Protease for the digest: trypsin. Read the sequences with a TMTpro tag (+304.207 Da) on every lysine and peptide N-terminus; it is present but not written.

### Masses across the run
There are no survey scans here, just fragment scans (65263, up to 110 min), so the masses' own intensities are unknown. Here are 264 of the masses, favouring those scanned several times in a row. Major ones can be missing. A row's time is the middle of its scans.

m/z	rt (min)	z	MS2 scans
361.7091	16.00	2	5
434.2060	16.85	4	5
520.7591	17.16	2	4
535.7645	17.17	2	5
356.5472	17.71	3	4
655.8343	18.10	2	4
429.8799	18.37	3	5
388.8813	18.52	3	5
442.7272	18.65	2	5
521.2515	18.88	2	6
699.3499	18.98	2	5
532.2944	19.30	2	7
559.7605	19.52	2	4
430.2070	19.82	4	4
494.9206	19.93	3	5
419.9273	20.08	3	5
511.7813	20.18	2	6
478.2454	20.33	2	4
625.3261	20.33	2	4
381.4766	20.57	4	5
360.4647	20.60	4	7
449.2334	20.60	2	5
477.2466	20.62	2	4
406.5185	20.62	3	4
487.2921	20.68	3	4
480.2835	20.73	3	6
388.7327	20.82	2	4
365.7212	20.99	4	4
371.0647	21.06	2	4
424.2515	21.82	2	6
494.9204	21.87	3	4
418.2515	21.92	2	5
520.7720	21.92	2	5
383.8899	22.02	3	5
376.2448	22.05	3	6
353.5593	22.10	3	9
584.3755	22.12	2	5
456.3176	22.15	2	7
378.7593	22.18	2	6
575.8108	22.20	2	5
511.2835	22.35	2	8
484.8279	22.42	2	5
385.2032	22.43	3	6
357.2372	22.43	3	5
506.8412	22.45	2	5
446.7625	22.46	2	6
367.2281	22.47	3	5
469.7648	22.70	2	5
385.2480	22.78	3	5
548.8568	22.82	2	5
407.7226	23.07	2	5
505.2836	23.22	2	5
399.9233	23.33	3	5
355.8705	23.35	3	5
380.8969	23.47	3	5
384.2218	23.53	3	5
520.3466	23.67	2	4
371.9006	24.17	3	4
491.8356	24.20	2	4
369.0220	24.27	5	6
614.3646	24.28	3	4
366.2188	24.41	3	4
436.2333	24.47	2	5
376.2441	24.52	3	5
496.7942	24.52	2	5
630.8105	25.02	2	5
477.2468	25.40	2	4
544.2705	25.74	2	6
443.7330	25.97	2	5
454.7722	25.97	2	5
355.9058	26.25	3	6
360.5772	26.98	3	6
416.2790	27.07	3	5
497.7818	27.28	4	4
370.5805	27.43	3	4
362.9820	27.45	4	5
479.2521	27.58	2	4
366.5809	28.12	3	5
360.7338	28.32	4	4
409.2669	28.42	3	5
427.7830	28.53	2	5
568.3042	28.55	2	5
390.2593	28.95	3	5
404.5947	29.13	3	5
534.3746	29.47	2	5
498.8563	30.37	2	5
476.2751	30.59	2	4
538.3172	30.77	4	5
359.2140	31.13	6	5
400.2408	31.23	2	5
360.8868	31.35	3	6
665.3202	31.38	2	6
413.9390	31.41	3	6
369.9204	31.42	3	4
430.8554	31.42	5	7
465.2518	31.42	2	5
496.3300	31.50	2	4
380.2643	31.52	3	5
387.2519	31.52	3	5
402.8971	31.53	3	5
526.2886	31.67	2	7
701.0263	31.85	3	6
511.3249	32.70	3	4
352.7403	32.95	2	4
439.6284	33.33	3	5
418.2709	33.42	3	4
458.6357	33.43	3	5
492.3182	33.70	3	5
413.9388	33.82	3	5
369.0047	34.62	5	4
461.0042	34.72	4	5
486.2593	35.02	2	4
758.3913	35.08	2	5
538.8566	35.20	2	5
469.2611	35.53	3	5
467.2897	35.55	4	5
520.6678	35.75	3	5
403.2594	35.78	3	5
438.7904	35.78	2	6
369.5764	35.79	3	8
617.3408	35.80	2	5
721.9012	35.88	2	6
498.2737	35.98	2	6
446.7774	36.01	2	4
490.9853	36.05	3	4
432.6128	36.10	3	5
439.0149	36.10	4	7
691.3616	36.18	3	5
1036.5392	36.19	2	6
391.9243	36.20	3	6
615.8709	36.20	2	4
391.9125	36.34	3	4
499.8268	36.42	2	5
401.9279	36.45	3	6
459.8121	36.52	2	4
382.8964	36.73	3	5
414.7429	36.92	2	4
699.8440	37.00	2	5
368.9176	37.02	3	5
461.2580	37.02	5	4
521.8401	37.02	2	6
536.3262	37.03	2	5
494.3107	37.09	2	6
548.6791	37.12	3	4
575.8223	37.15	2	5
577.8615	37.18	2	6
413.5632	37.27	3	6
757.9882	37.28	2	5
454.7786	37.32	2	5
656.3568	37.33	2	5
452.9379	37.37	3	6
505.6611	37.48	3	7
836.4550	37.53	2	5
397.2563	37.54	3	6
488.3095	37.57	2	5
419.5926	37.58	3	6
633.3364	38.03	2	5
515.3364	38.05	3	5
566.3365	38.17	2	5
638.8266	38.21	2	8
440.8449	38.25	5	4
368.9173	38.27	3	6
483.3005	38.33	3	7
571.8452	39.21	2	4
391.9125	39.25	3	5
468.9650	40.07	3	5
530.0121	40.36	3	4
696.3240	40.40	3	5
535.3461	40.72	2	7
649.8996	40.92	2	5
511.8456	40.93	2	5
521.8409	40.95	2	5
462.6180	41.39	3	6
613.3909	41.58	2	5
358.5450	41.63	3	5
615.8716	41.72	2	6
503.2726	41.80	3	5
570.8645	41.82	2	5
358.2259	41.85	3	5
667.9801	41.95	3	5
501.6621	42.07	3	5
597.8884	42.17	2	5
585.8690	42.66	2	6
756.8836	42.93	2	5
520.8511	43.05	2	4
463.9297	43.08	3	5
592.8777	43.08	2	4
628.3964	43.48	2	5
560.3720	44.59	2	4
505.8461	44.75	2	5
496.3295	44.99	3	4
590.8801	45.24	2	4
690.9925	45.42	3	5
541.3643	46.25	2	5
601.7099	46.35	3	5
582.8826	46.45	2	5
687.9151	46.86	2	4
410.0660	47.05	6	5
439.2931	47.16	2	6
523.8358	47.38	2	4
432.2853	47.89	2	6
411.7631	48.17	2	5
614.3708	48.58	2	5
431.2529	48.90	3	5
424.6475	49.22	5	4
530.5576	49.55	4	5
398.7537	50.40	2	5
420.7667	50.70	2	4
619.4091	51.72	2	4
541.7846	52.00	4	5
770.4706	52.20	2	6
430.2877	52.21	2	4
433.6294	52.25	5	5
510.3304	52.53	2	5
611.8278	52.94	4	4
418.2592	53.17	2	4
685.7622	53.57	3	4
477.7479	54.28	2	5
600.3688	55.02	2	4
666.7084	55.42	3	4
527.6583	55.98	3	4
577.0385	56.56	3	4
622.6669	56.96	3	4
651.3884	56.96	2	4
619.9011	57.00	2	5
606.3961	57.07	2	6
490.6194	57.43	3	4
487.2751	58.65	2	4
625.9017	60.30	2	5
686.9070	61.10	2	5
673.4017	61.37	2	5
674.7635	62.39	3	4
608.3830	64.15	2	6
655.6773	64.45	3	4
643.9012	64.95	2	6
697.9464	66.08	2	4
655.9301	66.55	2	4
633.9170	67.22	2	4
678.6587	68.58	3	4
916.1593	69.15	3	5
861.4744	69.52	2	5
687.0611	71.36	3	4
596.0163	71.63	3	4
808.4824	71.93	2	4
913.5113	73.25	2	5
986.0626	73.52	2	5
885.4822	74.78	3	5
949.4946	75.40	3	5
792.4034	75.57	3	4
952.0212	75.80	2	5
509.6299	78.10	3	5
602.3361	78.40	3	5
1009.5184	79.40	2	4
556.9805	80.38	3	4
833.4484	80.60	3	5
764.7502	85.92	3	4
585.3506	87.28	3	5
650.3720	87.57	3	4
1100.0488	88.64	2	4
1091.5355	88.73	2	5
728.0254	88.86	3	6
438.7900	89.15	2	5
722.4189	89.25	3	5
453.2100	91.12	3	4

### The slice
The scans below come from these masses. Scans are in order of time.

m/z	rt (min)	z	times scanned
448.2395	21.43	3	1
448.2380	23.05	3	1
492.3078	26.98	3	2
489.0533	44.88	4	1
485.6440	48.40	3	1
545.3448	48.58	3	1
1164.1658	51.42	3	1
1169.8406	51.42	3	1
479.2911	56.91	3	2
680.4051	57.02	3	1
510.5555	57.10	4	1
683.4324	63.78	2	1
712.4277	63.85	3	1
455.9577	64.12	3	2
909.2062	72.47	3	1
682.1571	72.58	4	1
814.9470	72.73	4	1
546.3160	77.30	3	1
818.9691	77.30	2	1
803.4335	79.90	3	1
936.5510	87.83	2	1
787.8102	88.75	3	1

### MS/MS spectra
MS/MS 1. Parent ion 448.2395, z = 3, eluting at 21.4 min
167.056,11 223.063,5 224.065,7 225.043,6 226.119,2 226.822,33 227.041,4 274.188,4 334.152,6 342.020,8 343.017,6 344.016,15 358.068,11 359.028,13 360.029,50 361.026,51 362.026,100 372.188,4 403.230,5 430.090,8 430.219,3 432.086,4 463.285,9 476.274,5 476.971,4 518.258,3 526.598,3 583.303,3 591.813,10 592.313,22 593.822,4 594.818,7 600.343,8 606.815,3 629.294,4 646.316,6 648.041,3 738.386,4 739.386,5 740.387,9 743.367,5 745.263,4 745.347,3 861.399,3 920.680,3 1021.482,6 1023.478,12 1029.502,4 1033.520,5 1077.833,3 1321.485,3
Top candidate: TGHPENEVR, 0.90
Peak annotations: 274.188 -> y2 | 403.230 -> y3 | 646.316 -> y5 | 743.367 -> y6 | 372.188 -> y6²⁺ | 463.285 -> b2 | 600.343 -> b3 | 629.294 -> y5-NH3

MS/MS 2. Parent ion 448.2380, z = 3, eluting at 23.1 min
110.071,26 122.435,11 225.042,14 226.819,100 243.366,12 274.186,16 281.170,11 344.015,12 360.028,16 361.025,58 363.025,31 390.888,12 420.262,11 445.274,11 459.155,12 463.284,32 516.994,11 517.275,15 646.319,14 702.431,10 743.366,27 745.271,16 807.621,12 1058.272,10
Same precursor as scan 1, but 2 min later. Recurring here: that scan's b2, y2, y5 and y6.
Top candidate: TGHPENEVR, 0.99
Peak annotations: 274.186 -> y2 | 517.275 -> y4 | 646.319 -> y5 | 743.366 -> y6 | 463.284 -> b2 | 445.274 -> b2-H2O | 110.071 -> H immonium

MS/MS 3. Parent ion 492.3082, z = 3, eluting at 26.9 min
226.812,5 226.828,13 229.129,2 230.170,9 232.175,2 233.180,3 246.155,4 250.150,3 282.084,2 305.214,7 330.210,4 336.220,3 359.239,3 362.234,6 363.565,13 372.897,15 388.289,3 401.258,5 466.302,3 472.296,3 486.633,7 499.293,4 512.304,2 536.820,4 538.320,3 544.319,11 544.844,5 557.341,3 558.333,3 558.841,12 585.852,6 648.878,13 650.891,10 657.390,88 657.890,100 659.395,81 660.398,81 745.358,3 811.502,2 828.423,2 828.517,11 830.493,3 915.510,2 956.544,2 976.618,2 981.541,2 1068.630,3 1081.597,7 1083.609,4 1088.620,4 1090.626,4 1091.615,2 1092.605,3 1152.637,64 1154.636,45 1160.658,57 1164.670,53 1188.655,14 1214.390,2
Top candidate: GHKGQLAR, 0.90
Peak annotations: 246.155 -> y2 | 359.239 -> y3 | 544.319 -> y5 | 976.618 -> y6 | 557.341 -> y7²⁺ | 362.234 -> b1 | 499.293 -> b2 | 250.150 -> b2²⁺ | 466.302 -> b3²⁺ | 558.841 -> b5²⁺ | 229.129 -> y2-NH3 | 486.633 -> precursor-NH3³⁺ | 305.214 -> cleaved tag

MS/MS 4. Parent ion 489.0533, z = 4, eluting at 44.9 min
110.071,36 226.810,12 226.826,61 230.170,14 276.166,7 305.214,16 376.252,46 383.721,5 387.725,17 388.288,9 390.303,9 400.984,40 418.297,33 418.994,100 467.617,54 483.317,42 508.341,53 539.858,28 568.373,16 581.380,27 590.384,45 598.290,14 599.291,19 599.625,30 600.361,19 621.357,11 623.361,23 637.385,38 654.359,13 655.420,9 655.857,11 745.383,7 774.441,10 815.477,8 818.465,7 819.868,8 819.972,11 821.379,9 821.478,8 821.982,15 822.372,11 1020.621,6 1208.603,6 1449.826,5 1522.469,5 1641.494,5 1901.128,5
Top candidate: KVELTHEGK, 0.99
Peak annotations: 508.341 -> y2 | 637.385 -> y3 | 774.441 -> y4 | 387.725 -> y4²⁺ | 483.317 -> b3²⁺ | 539.858 -> b4²⁺ | 590.384 -> b5²⁺ | 581.380 -> b5-H2O²⁺ | 110.071 -> H immonium | 305.214 -> cleaved tag

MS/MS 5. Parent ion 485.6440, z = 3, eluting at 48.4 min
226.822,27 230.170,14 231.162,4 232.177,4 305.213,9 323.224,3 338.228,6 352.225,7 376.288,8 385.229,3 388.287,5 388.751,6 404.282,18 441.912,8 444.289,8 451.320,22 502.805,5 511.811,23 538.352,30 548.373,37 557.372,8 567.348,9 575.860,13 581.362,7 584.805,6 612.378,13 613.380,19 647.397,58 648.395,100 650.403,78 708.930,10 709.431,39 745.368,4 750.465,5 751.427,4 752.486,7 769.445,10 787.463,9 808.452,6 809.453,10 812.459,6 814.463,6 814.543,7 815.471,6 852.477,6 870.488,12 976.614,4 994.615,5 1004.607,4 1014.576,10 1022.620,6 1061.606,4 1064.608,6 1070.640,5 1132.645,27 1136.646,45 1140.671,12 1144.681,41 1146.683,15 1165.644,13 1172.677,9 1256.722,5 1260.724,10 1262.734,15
Top candidate: RLETLSK, 0.85; or another sequence or form, 0.15
Peak annotations: 451.320 -> y1 | 538.352 -> y2 | 752.486 -> y4 | 994.615 -> y6 | 231.162 -> b1²⁺ | 352.225 -> b3²⁺ | 1004.607 -> b6 | 502.805 -> b6²⁺ | 557.372 -> b2-NH3 | 787.463 -> b4-NH3 | 976.614 -> a6 | 305.213 -> cleaved tag

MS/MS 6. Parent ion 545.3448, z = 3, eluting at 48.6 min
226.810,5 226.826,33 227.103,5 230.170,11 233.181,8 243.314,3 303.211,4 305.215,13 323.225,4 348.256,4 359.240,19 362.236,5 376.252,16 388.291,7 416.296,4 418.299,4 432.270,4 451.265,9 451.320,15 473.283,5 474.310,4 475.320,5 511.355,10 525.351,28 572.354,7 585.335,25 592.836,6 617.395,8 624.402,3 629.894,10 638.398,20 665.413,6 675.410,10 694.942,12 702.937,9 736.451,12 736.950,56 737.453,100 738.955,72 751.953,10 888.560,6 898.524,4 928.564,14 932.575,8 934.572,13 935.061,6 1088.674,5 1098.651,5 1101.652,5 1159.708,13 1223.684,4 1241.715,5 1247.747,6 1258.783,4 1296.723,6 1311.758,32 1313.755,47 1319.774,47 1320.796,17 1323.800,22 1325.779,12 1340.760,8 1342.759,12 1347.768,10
Top candidate: AVAAKPELAR, 0.99
Peak annotations: 359.240 -> y3 | 585.335 -> y5 | 1088.674 -> y7 | 1159.708 -> y8 | 1258.783 -> y9 | 629.894 -> y9²⁺ | 376.252 -> b1 | 475.320 -> b2 | 617.395 -> b4 | 525.351 -> b5²⁺ | 638.398 -> b7²⁺ | 694.942 -> b8²⁺ | 348.256 -> a1 | 305.215 -> cleaved tag

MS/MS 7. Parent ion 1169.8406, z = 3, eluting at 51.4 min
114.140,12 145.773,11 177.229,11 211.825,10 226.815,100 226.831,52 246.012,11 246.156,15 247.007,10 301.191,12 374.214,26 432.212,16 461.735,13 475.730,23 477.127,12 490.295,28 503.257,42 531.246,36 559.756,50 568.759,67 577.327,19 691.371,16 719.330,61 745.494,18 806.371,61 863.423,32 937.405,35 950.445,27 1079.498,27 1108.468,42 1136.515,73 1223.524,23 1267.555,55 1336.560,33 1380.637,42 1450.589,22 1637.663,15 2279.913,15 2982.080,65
Top candidate: NASNDGSEGMLGAGTGM(ox)DANGGNGNMSSEEQAR via the M+1 peak, 0.75; or NASNDGSEGMLGAGTGM(ox)DAN(deam)GGNGNMSSEEQAR, 0.10; or another sequence or form, 0.15
Either deamidation, or the instrument picked a heavier isotope.
Peak annotations (best match): 246.156 -> y2 | 374.214 -> y3 | 503.257 -> y4 | 719.330 -> y6 | 806.371 -> y7 | 937.405 -> y8 | 1108.468 -> y10 | 1336.560 -> y13 | 1450.589 -> y14 | 490.295 -> b2 | 577.327 -> b3 | 691.371 -> b4 | 863.423 -> b6 | 950.445 -> b7 | 1079.498 -> b8 | 1136.515 -> b9 | 1267.555 -> b10 | 1380.637 -> b11

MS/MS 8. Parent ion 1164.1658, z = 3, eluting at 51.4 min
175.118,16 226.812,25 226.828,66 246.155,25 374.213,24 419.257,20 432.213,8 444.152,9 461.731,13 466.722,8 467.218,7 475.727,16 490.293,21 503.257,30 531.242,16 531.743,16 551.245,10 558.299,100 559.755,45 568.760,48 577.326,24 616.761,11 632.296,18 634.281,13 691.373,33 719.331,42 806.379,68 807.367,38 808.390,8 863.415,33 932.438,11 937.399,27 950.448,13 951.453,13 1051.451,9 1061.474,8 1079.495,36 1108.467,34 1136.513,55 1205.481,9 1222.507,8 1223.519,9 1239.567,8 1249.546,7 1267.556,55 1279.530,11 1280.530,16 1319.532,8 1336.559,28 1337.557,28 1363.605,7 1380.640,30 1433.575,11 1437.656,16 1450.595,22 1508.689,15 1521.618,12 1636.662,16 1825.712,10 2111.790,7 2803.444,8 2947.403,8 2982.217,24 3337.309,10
Top candidate: NASNDGSEGMLGAGTGMDANGGNGNMSSEEQAR, 0.99
Peak annotations: 175.118 -> y1 | 246.155 -> y2 | 374.213 -> y3 | 503.257 -> y4 | 632.296 -> y5 | 719.331 -> y6 | 937.399 -> y8 | 1051.451 -> y9 | 1108.467 -> y10 | 1222.507 -> y11 | 1279.530 -> y12 | 1336.559 -> y13 | 1450.595 -> y14 | 1521.618 -> y15 | 1636.662 -> y16 | 419.257 -> b1 | 490.293 -> b2 | 577.326 -> b3 | 691.373 -> b4 | 863.415 -> b6 | 950.448 -> b7 | 1079.495 -> b8 | 1136.513 -> b9 | 1267.556 -> b10 | 1380.640 -> b11 | 1437.656 -> b12 | 1508.689 -> b13 | 1205.481 -> y11-NH3 | 1319.532 -> y13-NH3 | 1433.575 -> y14-NH3 | 932.438 -> b7-H2O | 1061.474 -> b8-H2O | 1249.546 -> b10-H2O | 1363.605 -> b11-NH3 | 951.453 -> b7+i | 1223.519 -> y11+i | 1280.530 -> y12+i | 1337.557 -> y13+i

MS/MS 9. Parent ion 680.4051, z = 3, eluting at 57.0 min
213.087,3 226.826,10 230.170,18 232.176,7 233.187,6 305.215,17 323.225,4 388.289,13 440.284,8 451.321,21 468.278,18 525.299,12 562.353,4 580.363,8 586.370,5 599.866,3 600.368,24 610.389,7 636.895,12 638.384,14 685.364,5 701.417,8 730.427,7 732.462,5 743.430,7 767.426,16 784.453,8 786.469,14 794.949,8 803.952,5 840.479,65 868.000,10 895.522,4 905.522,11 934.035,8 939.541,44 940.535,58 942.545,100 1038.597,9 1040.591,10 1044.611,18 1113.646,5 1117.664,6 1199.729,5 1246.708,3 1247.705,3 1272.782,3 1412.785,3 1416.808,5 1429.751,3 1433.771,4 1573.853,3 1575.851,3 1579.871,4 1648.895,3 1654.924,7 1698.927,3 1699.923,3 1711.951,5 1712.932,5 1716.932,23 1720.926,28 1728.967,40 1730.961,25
Top candidate: YGIEKPYEK, 0.99
Peak annotations: 451.321 -> y1 | 580.363 -> y2 | 743.430 -> y3 | 840.479 -> y4 | 1272.782 -> y5 | 636.895 -> y5²⁺ | 701.417 -> y6²⁺ | 786.469 -> y8²⁺ | 468.278 -> b1 | 525.299 -> b2 | 638.384 -> b3 | 767.426 -> b4 | 1199.729 -> b5 | 600.368 -> b5²⁺ | 730.427 -> b7²⁺ | 794.949 -> b8²⁺ | 562.353 -> y2-H2O | 440.284 -> a1 | 610.389 -> a3 | 732.462 -> internal GIEK | 305.215 -> cleaved tag

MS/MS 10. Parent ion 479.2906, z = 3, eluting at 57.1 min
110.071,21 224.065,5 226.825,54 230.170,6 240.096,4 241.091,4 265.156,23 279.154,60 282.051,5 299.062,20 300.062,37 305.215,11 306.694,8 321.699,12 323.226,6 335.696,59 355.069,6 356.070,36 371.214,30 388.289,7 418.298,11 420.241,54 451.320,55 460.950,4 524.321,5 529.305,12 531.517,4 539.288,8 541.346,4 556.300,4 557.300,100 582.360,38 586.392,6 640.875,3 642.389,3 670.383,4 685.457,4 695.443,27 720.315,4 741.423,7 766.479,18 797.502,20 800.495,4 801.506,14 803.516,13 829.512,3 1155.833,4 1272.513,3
Top candidate: DHLALMK, 0.99
Peak annotations: 451.320 -> y1 | 582.360 -> y2 | 695.443 -> y3 | 766.479 -> y4 | 420.241 -> b1 | 557.300 -> b2 | 279.154 -> b2²⁺ | 670.383 -> b3 | 335.696 -> b3²⁺ | 741.423 -> b4 | 371.214 -> b4²⁺ | 539.288 -> b2-H2O | 529.305 -> a2 | 642.389 -> a3 | 110.071 -> H immonium | 305.215 -> cleaved tag

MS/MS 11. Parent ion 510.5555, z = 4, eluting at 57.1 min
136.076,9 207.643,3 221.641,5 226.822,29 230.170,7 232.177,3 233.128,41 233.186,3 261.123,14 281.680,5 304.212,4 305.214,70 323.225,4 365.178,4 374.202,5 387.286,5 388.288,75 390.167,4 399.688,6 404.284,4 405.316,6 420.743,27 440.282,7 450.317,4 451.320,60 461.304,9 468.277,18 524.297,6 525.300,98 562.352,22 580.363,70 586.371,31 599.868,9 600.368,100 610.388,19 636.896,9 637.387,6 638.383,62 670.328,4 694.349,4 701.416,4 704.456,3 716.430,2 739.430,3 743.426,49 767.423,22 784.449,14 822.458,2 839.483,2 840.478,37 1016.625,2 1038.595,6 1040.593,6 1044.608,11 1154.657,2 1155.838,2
The same neutral mass as scan 9, in a different charge state and at about the same time. Recurring here: scan 9's b4, b5²⁺, y1, y2, y3, y4, y5²⁺ and y6²⁺.
Top candidate: YGIEKPYEK, 0.99
Peak annotations: 451.320 -> y1 | 580.363 -> y2 | 743.426 -> y3 | 840.478 -> y4 | 420.743 -> y4²⁺ | 636.896 -> y5²⁺ | 701.416 -> y6²⁺ | 468.277 -> b1 | 525.300 -> b2 | 638.383 -> b3 | 767.423 -> b4 | 600.368 -> b5²⁺ | 562.352 -> y2-H2O | 281.680 -> y2-H2O²⁺ | 440.282 -> a1 | 610.388 -> a3 | 739.430 -> a4 | 233.128 -> internal PY-CO | 261.123 -> internal PY | 390.167 -> internal PYE | 136.076 -> Y immonium | 305.214 -> cleaved tag

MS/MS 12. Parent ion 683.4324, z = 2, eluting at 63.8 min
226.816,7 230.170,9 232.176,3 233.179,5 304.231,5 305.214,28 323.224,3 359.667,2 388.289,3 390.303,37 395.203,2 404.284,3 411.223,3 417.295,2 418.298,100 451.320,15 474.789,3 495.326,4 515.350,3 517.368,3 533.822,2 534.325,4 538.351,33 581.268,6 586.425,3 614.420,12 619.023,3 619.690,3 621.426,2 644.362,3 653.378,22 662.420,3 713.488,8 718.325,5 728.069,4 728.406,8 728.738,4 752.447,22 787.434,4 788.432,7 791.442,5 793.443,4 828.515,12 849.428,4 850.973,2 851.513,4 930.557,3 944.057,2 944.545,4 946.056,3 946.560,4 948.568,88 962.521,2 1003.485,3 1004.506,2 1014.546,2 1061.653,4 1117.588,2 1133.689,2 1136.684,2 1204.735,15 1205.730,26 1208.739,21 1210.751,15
Top candidate: LPVVDSK, 0.99
Peak annotations: 451.320 -> y1 | 538.351 -> y2 | 653.378 -> y3 | 752.447 -> y4 | 851.513 -> y5 | 948.568 -> y6 | 474.789 -> y6²⁺ | 418.298 -> b1 | 515.350 -> b2 | 614.420 -> b3 | 713.488 -> b4 | 828.515 -> b5 | 930.557 -> y6-H2O | 390.303 -> a1 | 586.425 -> a3 | 411.223 -> internal PVVD | 305.214 -> cleaved tag

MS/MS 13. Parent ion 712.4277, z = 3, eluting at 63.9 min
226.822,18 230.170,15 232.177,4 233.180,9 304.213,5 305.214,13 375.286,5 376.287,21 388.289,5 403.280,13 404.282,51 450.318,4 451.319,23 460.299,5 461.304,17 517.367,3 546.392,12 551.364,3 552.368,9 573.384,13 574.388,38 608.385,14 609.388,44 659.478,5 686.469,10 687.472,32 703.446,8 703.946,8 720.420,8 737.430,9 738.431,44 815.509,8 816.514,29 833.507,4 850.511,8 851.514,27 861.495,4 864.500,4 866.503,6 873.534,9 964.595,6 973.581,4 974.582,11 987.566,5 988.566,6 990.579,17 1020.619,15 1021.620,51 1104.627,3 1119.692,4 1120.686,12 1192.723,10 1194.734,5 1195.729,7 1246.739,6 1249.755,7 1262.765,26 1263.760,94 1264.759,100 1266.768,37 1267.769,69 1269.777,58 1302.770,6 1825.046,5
Top candidate: VLASGTPQELVEKR, 0.90
Peak annotations: 304.213 -> y2²⁺ | 1302.770 -> y8 | 866.503 -> y13²⁺ | 404.282 -> b1 | 517.367 -> b2 | 833.507 -> b6 | 376.287 -> a1 | 305.214 -> cleaved tag
Likely interfering peptide: VGLIEGTK [z=2] - 451.319 -> y1 | 461.304 -> b2 | 552.368 -> y2 | 574.388 -> b3 | 609.388 -> y3 | 687.472 -> b4 | 738.431 -> y4 | 816.514 -> b5 | 851.514 -> y5 | 873.534 -> b6 | 964.595 -> y6 | 974.582 -> b7 | 1021.620 -> y7

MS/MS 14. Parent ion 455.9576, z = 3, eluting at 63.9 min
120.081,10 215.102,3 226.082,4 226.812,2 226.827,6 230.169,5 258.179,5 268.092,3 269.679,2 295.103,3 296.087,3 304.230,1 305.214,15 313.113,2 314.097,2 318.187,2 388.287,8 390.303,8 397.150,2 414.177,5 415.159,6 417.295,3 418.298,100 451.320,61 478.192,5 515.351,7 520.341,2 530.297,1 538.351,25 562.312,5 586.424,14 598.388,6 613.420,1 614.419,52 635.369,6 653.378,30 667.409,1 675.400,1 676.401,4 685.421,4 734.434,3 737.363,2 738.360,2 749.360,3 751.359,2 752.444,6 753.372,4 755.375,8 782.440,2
The same neutral mass as scan 12, at another charge and at about the same time. Recurring here: that scan's b1, b2, b3, y1, y2, y3 and y4.
Top candidate: LPVVDSK, 0.99
Peak annotations: 451.320 -> y1 | 538.351 -> y2 | 269.679 -> y2²⁺ | 653.378 -> y3 | 752.444 -> y4 | 418.298 -> b1 | 515.351 -> b2 | 614.419 -> b3 | 520.341 -> y2-H2O | 635.369 -> y3-H2O | 318.187 -> y3-H2O²⁺ | 734.434 -> y4-H2O | 390.303 -> a1 | 586.424 -> a3 | 215.102 -> internal VD | 305.214 -> cleaved tag

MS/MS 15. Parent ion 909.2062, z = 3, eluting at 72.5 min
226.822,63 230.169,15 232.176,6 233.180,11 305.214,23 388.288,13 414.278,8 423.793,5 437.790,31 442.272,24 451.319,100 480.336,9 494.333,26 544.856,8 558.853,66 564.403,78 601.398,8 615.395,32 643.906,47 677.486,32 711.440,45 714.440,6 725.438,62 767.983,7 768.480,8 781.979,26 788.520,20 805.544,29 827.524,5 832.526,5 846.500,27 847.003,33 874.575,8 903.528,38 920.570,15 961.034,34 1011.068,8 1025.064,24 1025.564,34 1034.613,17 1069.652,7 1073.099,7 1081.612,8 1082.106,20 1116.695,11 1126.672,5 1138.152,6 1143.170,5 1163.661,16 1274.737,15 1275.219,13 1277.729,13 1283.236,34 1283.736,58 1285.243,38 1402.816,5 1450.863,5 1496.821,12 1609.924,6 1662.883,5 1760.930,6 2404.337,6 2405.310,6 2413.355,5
Top candidate: HKIEIGYLENDQLLK, 0.99
Peak annotations: 451.319 -> y1 | 564.403 -> y2 | 677.486 -> y3 | 805.544 -> y4 | 920.570 -> y5 | 1034.613 -> y6 | 1163.661 -> y7 | 1496.821 -> y10 | 442.272 -> b1 | 874.575 -> b2 | 437.790 -> b2²⁺ | 494.333 -> b3²⁺ | 1116.695 -> b4 | 558.853 -> b4²⁺ | 615.395 -> b5²⁺ | 643.906 -> b6²⁺ | 725.438 -> b7²⁺ | 781.979 -> b8²⁺ | 846.500 -> b9²⁺ | 903.528 -> b10²⁺ | 961.034 -> b11²⁺ | 1025.064 -> b12²⁺ | 1081.612 -> b13²⁺ | 1138.152 -> b14²⁺ | 788.520 -> y4-NH3 | 1073.099 -> b13-NH3²⁺ | 414.278 -> a1 | 305.214 -> cleaved tag | 847.003 -> b9²⁺+i | 1025.564 -> b12²⁺+i

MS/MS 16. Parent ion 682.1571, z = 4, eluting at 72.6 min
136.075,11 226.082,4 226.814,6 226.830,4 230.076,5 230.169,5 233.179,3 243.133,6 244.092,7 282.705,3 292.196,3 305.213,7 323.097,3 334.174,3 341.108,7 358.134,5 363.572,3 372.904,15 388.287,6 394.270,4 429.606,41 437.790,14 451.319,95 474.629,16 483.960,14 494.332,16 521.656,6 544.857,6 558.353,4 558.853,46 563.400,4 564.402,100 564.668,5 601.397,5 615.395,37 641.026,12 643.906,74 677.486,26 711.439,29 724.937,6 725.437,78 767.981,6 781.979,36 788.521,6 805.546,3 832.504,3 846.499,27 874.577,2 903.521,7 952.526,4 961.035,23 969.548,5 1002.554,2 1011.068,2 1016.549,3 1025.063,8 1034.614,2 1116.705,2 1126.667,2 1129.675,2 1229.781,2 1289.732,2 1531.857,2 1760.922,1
The same neutral mass as scan 15, in a different charge state and at about the same time. The peaks in common include scan 15's b10²⁺, b11²⁺, b12²⁺, y1, y2, y3, y4 and y6.
Top candidate: HKIEIGYLENDQLLK, 0.99
Peak annotations: 451.319 -> y1 | 564.402 -> y2 | 282.705 -> y2²⁺ | 677.486 -> y3 | 805.546 -> y4 | 1034.614 -> y6 | 874.577 -> b2 | 437.790 -> b2²⁺ | 292.196 -> b2³⁺ | 494.332 -> b3²⁺ | 1116.705 -> b4 | 558.853 -> b4²⁺ | 372.904 -> b4³⁺ | 1229.781 -> b5 | 615.395 -> b5²⁺ | 643.906 -> b6²⁺ | 429.606 -> b6³⁺ | 725.437 -> b7²⁺ | 483.960 -> b7³⁺ | 781.979 -> b8²⁺ | 521.656 -> b8³⁺ | 846.499 -> b9²⁺ | 564.668 -> b9³⁺ | 903.521 -> b10²⁺ | 961.035 -> b11²⁺ | 641.026 -> b11³⁺ | 1025.063 -> b12²⁺ | 788.521 -> y4-NH3 | 952.526 -> b11-NH3²⁺ | 1016.549 -> b12-NH3²⁺ | 226.082 -> internal EN-H2O | 230.076 -> internal ND | 243.133 -> internal IE | 244.092 -> internal EN | 334.174 -> internal IGY | 358.134 -> internal NDQ | 136.075 -> Y immonium | 305.213 -> cleaved tag

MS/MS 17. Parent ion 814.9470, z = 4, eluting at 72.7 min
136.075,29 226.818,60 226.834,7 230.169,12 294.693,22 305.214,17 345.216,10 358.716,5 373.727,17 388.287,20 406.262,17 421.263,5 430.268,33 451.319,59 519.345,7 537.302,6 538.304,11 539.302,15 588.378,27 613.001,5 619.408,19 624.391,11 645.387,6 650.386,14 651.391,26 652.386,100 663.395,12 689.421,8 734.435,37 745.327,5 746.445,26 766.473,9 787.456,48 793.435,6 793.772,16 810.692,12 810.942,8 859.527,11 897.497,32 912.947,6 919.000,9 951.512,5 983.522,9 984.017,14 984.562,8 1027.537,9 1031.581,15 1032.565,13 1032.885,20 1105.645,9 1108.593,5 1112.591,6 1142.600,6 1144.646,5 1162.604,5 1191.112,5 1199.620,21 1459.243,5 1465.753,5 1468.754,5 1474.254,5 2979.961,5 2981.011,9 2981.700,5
Top candidate: TIGSAYYTENKEFLGDIGTHK, 0.99
Peak annotations: 451.319 -> y1 | 588.378 -> y2 | 294.693 -> y2²⁺ | 689.421 -> y3 | 345.216 -> y3²⁺ | 746.445 -> y4 | 373.727 -> y4²⁺ | 859.527 -> y5 | 430.268 -> y5²⁺ | 1031.581 -> y7 | 406.262 -> b1 | 519.345 -> b2 | 663.395 -> b4 | 734.435 -> b5 | 897.497 -> b6 | 919.000 -> b11²⁺ | 983.522 -> b12²⁺ | 1199.620 -> b16²⁺ | 421.263 -> y5-H2O²⁺ | 645.387 -> b4-H2O | 1191.112 -> b16-NH3²⁺ | 810.692 -> precursor-NH3⁴⁺ | 136.075 -> Y immonium | 305.214 -> cleaved tag | 810.942 -> precursor-NH3⁴⁺+i | 984.017 -> b12²⁺+i

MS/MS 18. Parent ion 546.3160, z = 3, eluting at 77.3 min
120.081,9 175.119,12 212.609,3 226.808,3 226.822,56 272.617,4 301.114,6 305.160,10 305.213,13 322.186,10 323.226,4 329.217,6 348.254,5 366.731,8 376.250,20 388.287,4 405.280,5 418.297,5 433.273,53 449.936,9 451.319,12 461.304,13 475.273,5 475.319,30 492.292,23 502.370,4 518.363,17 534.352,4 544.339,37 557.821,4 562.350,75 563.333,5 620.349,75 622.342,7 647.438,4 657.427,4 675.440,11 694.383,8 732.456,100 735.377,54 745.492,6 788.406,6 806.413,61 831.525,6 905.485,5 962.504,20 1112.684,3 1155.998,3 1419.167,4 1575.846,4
Top candidate: AVSIGVADGAGIFR, 0.99
Peak annotations: 175.119 -> y1 | 322.186 -> y2 | 492.292 -> y4 | 563.333 -> y5 | 620.349 -> y6 | 735.377 -> y7 | 806.413 -> y8 | 905.485 -> y9 | 962.504 -> y10 | 376.250 -> b1 | 475.319 -> b2 | 562.350 -> b3 | 675.440 -> b4 | 732.456 -> b5 | 831.525 -> b6 | 305.160 -> y2-NH3 | 788.406 -> y8-H2O | 622.342 -> y13-H2O²⁺ | 544.339 -> b3-H2O | 657.427 -> b4-H2O | 348.254 -> a1 | 534.352 -> a3 | 647.438 -> a4 | 301.114 -> internal DGAG | 120.081 -> F immonium | 305.213 -> cleaved tag

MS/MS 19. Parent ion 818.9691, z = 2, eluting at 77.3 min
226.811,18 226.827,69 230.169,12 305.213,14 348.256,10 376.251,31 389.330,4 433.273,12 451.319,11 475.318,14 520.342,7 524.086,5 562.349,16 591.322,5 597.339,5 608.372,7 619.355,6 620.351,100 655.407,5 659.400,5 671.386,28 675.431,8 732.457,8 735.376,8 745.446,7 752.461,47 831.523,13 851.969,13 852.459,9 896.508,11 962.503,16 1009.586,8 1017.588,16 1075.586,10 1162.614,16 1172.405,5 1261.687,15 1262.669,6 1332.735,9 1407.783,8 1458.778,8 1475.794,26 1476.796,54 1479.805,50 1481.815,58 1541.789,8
The same neutral mass as scan 18, in a different charge state and at about the same time. The peaks in common include scan 18's b2, b3, b4, b5, b6, y6, y7 and y10.
Top candidate: AVSIGVADGAGIFR, 0.99
Peak annotations: 620.351 -> y6 | 735.376 -> y7 | 962.503 -> y10 | 1075.586 -> y11 | 1162.614 -> y12 | 1261.687 -> y13 | 376.251 -> b1 | 475.318 -> b2 | 562.349 -> b3 | 675.431 -> b4 | 732.457 -> b5 | 831.523 -> b6 | 1017.588 -> b8 | 348.256 -> a1 | 305.213 -> cleaved tag

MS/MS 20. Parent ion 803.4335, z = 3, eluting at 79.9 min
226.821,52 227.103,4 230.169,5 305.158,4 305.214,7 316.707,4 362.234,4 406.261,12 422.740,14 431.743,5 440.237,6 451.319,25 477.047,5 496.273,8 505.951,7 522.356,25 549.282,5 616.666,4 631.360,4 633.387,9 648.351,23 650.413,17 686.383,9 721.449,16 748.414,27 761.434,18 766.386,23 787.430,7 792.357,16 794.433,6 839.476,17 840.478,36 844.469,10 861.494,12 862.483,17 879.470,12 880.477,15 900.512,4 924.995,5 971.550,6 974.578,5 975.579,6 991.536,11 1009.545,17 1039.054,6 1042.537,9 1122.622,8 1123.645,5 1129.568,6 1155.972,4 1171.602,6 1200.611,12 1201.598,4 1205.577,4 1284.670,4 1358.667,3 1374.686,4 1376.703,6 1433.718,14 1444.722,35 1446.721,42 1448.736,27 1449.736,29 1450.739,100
Top candidate: DEVITFISNSNYAQAK, 0.99
Peak annotations: 451.319 -> y1 | 522.356 -> y2 | 650.413 -> y3 | 721.449 -> y4 | 549.282 -> b2 | 648.351 -> b3 | 761.434 -> b4 | 862.483 -> b5 | 1009.545 -> b6 | 1122.622 -> b7 | 633.387 -> y3-NH3 | 844.469 -> b5-H2O | 991.536 -> b6-H2O | 305.214 -> cleaved tag
Likely interfering peptide: TASSDLYQLFR [z=2] - 766.386 -> b5 | 839.476 -> y6 | 879.470 -> b6 | 1042.537 -> b7

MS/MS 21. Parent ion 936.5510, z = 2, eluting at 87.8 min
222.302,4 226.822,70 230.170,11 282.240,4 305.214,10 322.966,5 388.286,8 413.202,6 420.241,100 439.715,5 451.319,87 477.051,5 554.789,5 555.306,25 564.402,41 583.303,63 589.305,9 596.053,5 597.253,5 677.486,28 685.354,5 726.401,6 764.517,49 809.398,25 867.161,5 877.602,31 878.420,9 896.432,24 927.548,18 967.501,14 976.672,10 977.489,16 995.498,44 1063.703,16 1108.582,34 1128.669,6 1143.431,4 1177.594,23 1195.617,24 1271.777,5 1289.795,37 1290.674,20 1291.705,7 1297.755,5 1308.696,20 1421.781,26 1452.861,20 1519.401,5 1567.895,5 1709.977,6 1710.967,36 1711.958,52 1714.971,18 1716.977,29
Top candidate: DYPESVLSLIK, 0.99
Peak annotations: 451.319 -> y1 | 564.402 -> y2 | 677.486 -> y3 | 764.517 -> y4 | 877.602 -> y5 | 976.672 -> y6 | 1063.703 -> y7 | 1289.795 -> y9 | 1452.861 -> y10 | 420.241 -> b1 | 583.303 -> b2 | 809.398 -> b4 | 896.432 -> b5 | 995.498 -> b6 | 1108.582 -> b7 | 1195.617 -> b8 | 1308.696 -> b9 | 1421.781 -> b10 | 1271.777 -> y9-H2O | 878.420 -> b5-H2O | 977.489 -> b6-H2O | 1177.594 -> b8-H2O | 555.306 -> a2 | 967.501 -> a6 | 927.548 -> precursor-H2O²⁺ | 413.202 -> internal PESV | 305.214 -> cleaved tag

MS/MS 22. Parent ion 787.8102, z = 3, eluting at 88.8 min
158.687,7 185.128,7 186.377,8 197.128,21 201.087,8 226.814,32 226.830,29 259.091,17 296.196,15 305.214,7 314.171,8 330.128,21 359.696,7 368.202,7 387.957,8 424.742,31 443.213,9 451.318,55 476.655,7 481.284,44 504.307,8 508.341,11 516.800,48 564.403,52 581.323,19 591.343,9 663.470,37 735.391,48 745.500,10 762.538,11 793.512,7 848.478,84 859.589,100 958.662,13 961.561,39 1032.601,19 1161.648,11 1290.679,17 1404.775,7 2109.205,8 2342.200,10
Top candidate: AQSSGILAEEIVPVVLK, 0.99
Peak annotations: 451.318 -> y1 | 564.403 -> y2 | 663.470 -> y3 | 762.538 -> y4 | 859.589 -> y5 | 958.662 -> y6 | 504.307 -> b2 | 591.343 -> b3 | 735.391 -> b5 | 848.478 -> b6 | 961.561 -> b7 | 1032.601 -> b8 | 1161.648 -> b9 | 1290.679 -> b10 | 185.128 -> internal LA | 197.128 -> internal VP | 201.087 -> internal AE | 259.091 -> internal EE | 296.196 -> internal VPV | 314.171 -> internal LAE | 330.128 -> internal AEE | 443.213 -> internal LAEE | 305.214 -> cleaved tag

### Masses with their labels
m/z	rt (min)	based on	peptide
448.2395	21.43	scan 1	TGHPENEVR
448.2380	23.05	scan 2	TGHPENEVR
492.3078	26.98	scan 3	GHKGQLAR
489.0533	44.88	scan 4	KVELTHEGK
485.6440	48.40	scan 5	RLETLSK
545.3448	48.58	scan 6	AVAAKPELAR
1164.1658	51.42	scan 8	NASNDGSEGMLGAGTGMDANGGNGNMSSEEQAR
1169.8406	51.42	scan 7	NASNDGSEGMLGAGTGM(ox)DANGGNGNMSSEEQAR via the M+1 peak (uncertain)
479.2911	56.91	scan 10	DHLALMK
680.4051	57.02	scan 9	YGIEKPYEK
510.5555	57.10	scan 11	YGIEKPYEK
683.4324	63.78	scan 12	LPVVDSK
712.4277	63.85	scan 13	VLASGTPQELVEKR
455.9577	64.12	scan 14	LPVVDSK
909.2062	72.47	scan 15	HKIEIGYLENDQLLK
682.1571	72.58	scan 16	HKIEIGYLENDQLLK
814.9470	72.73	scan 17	TIGSAYYTENKEFLGDIGTHK
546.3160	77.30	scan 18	AVSIGVADGAGIFR
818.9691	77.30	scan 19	AVSIGVADGAGIFR
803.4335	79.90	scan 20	DEVITFISNSNYAQAK
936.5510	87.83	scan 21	DYPESVLSLIK
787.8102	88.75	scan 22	AQSSGILAEEIVPVVLK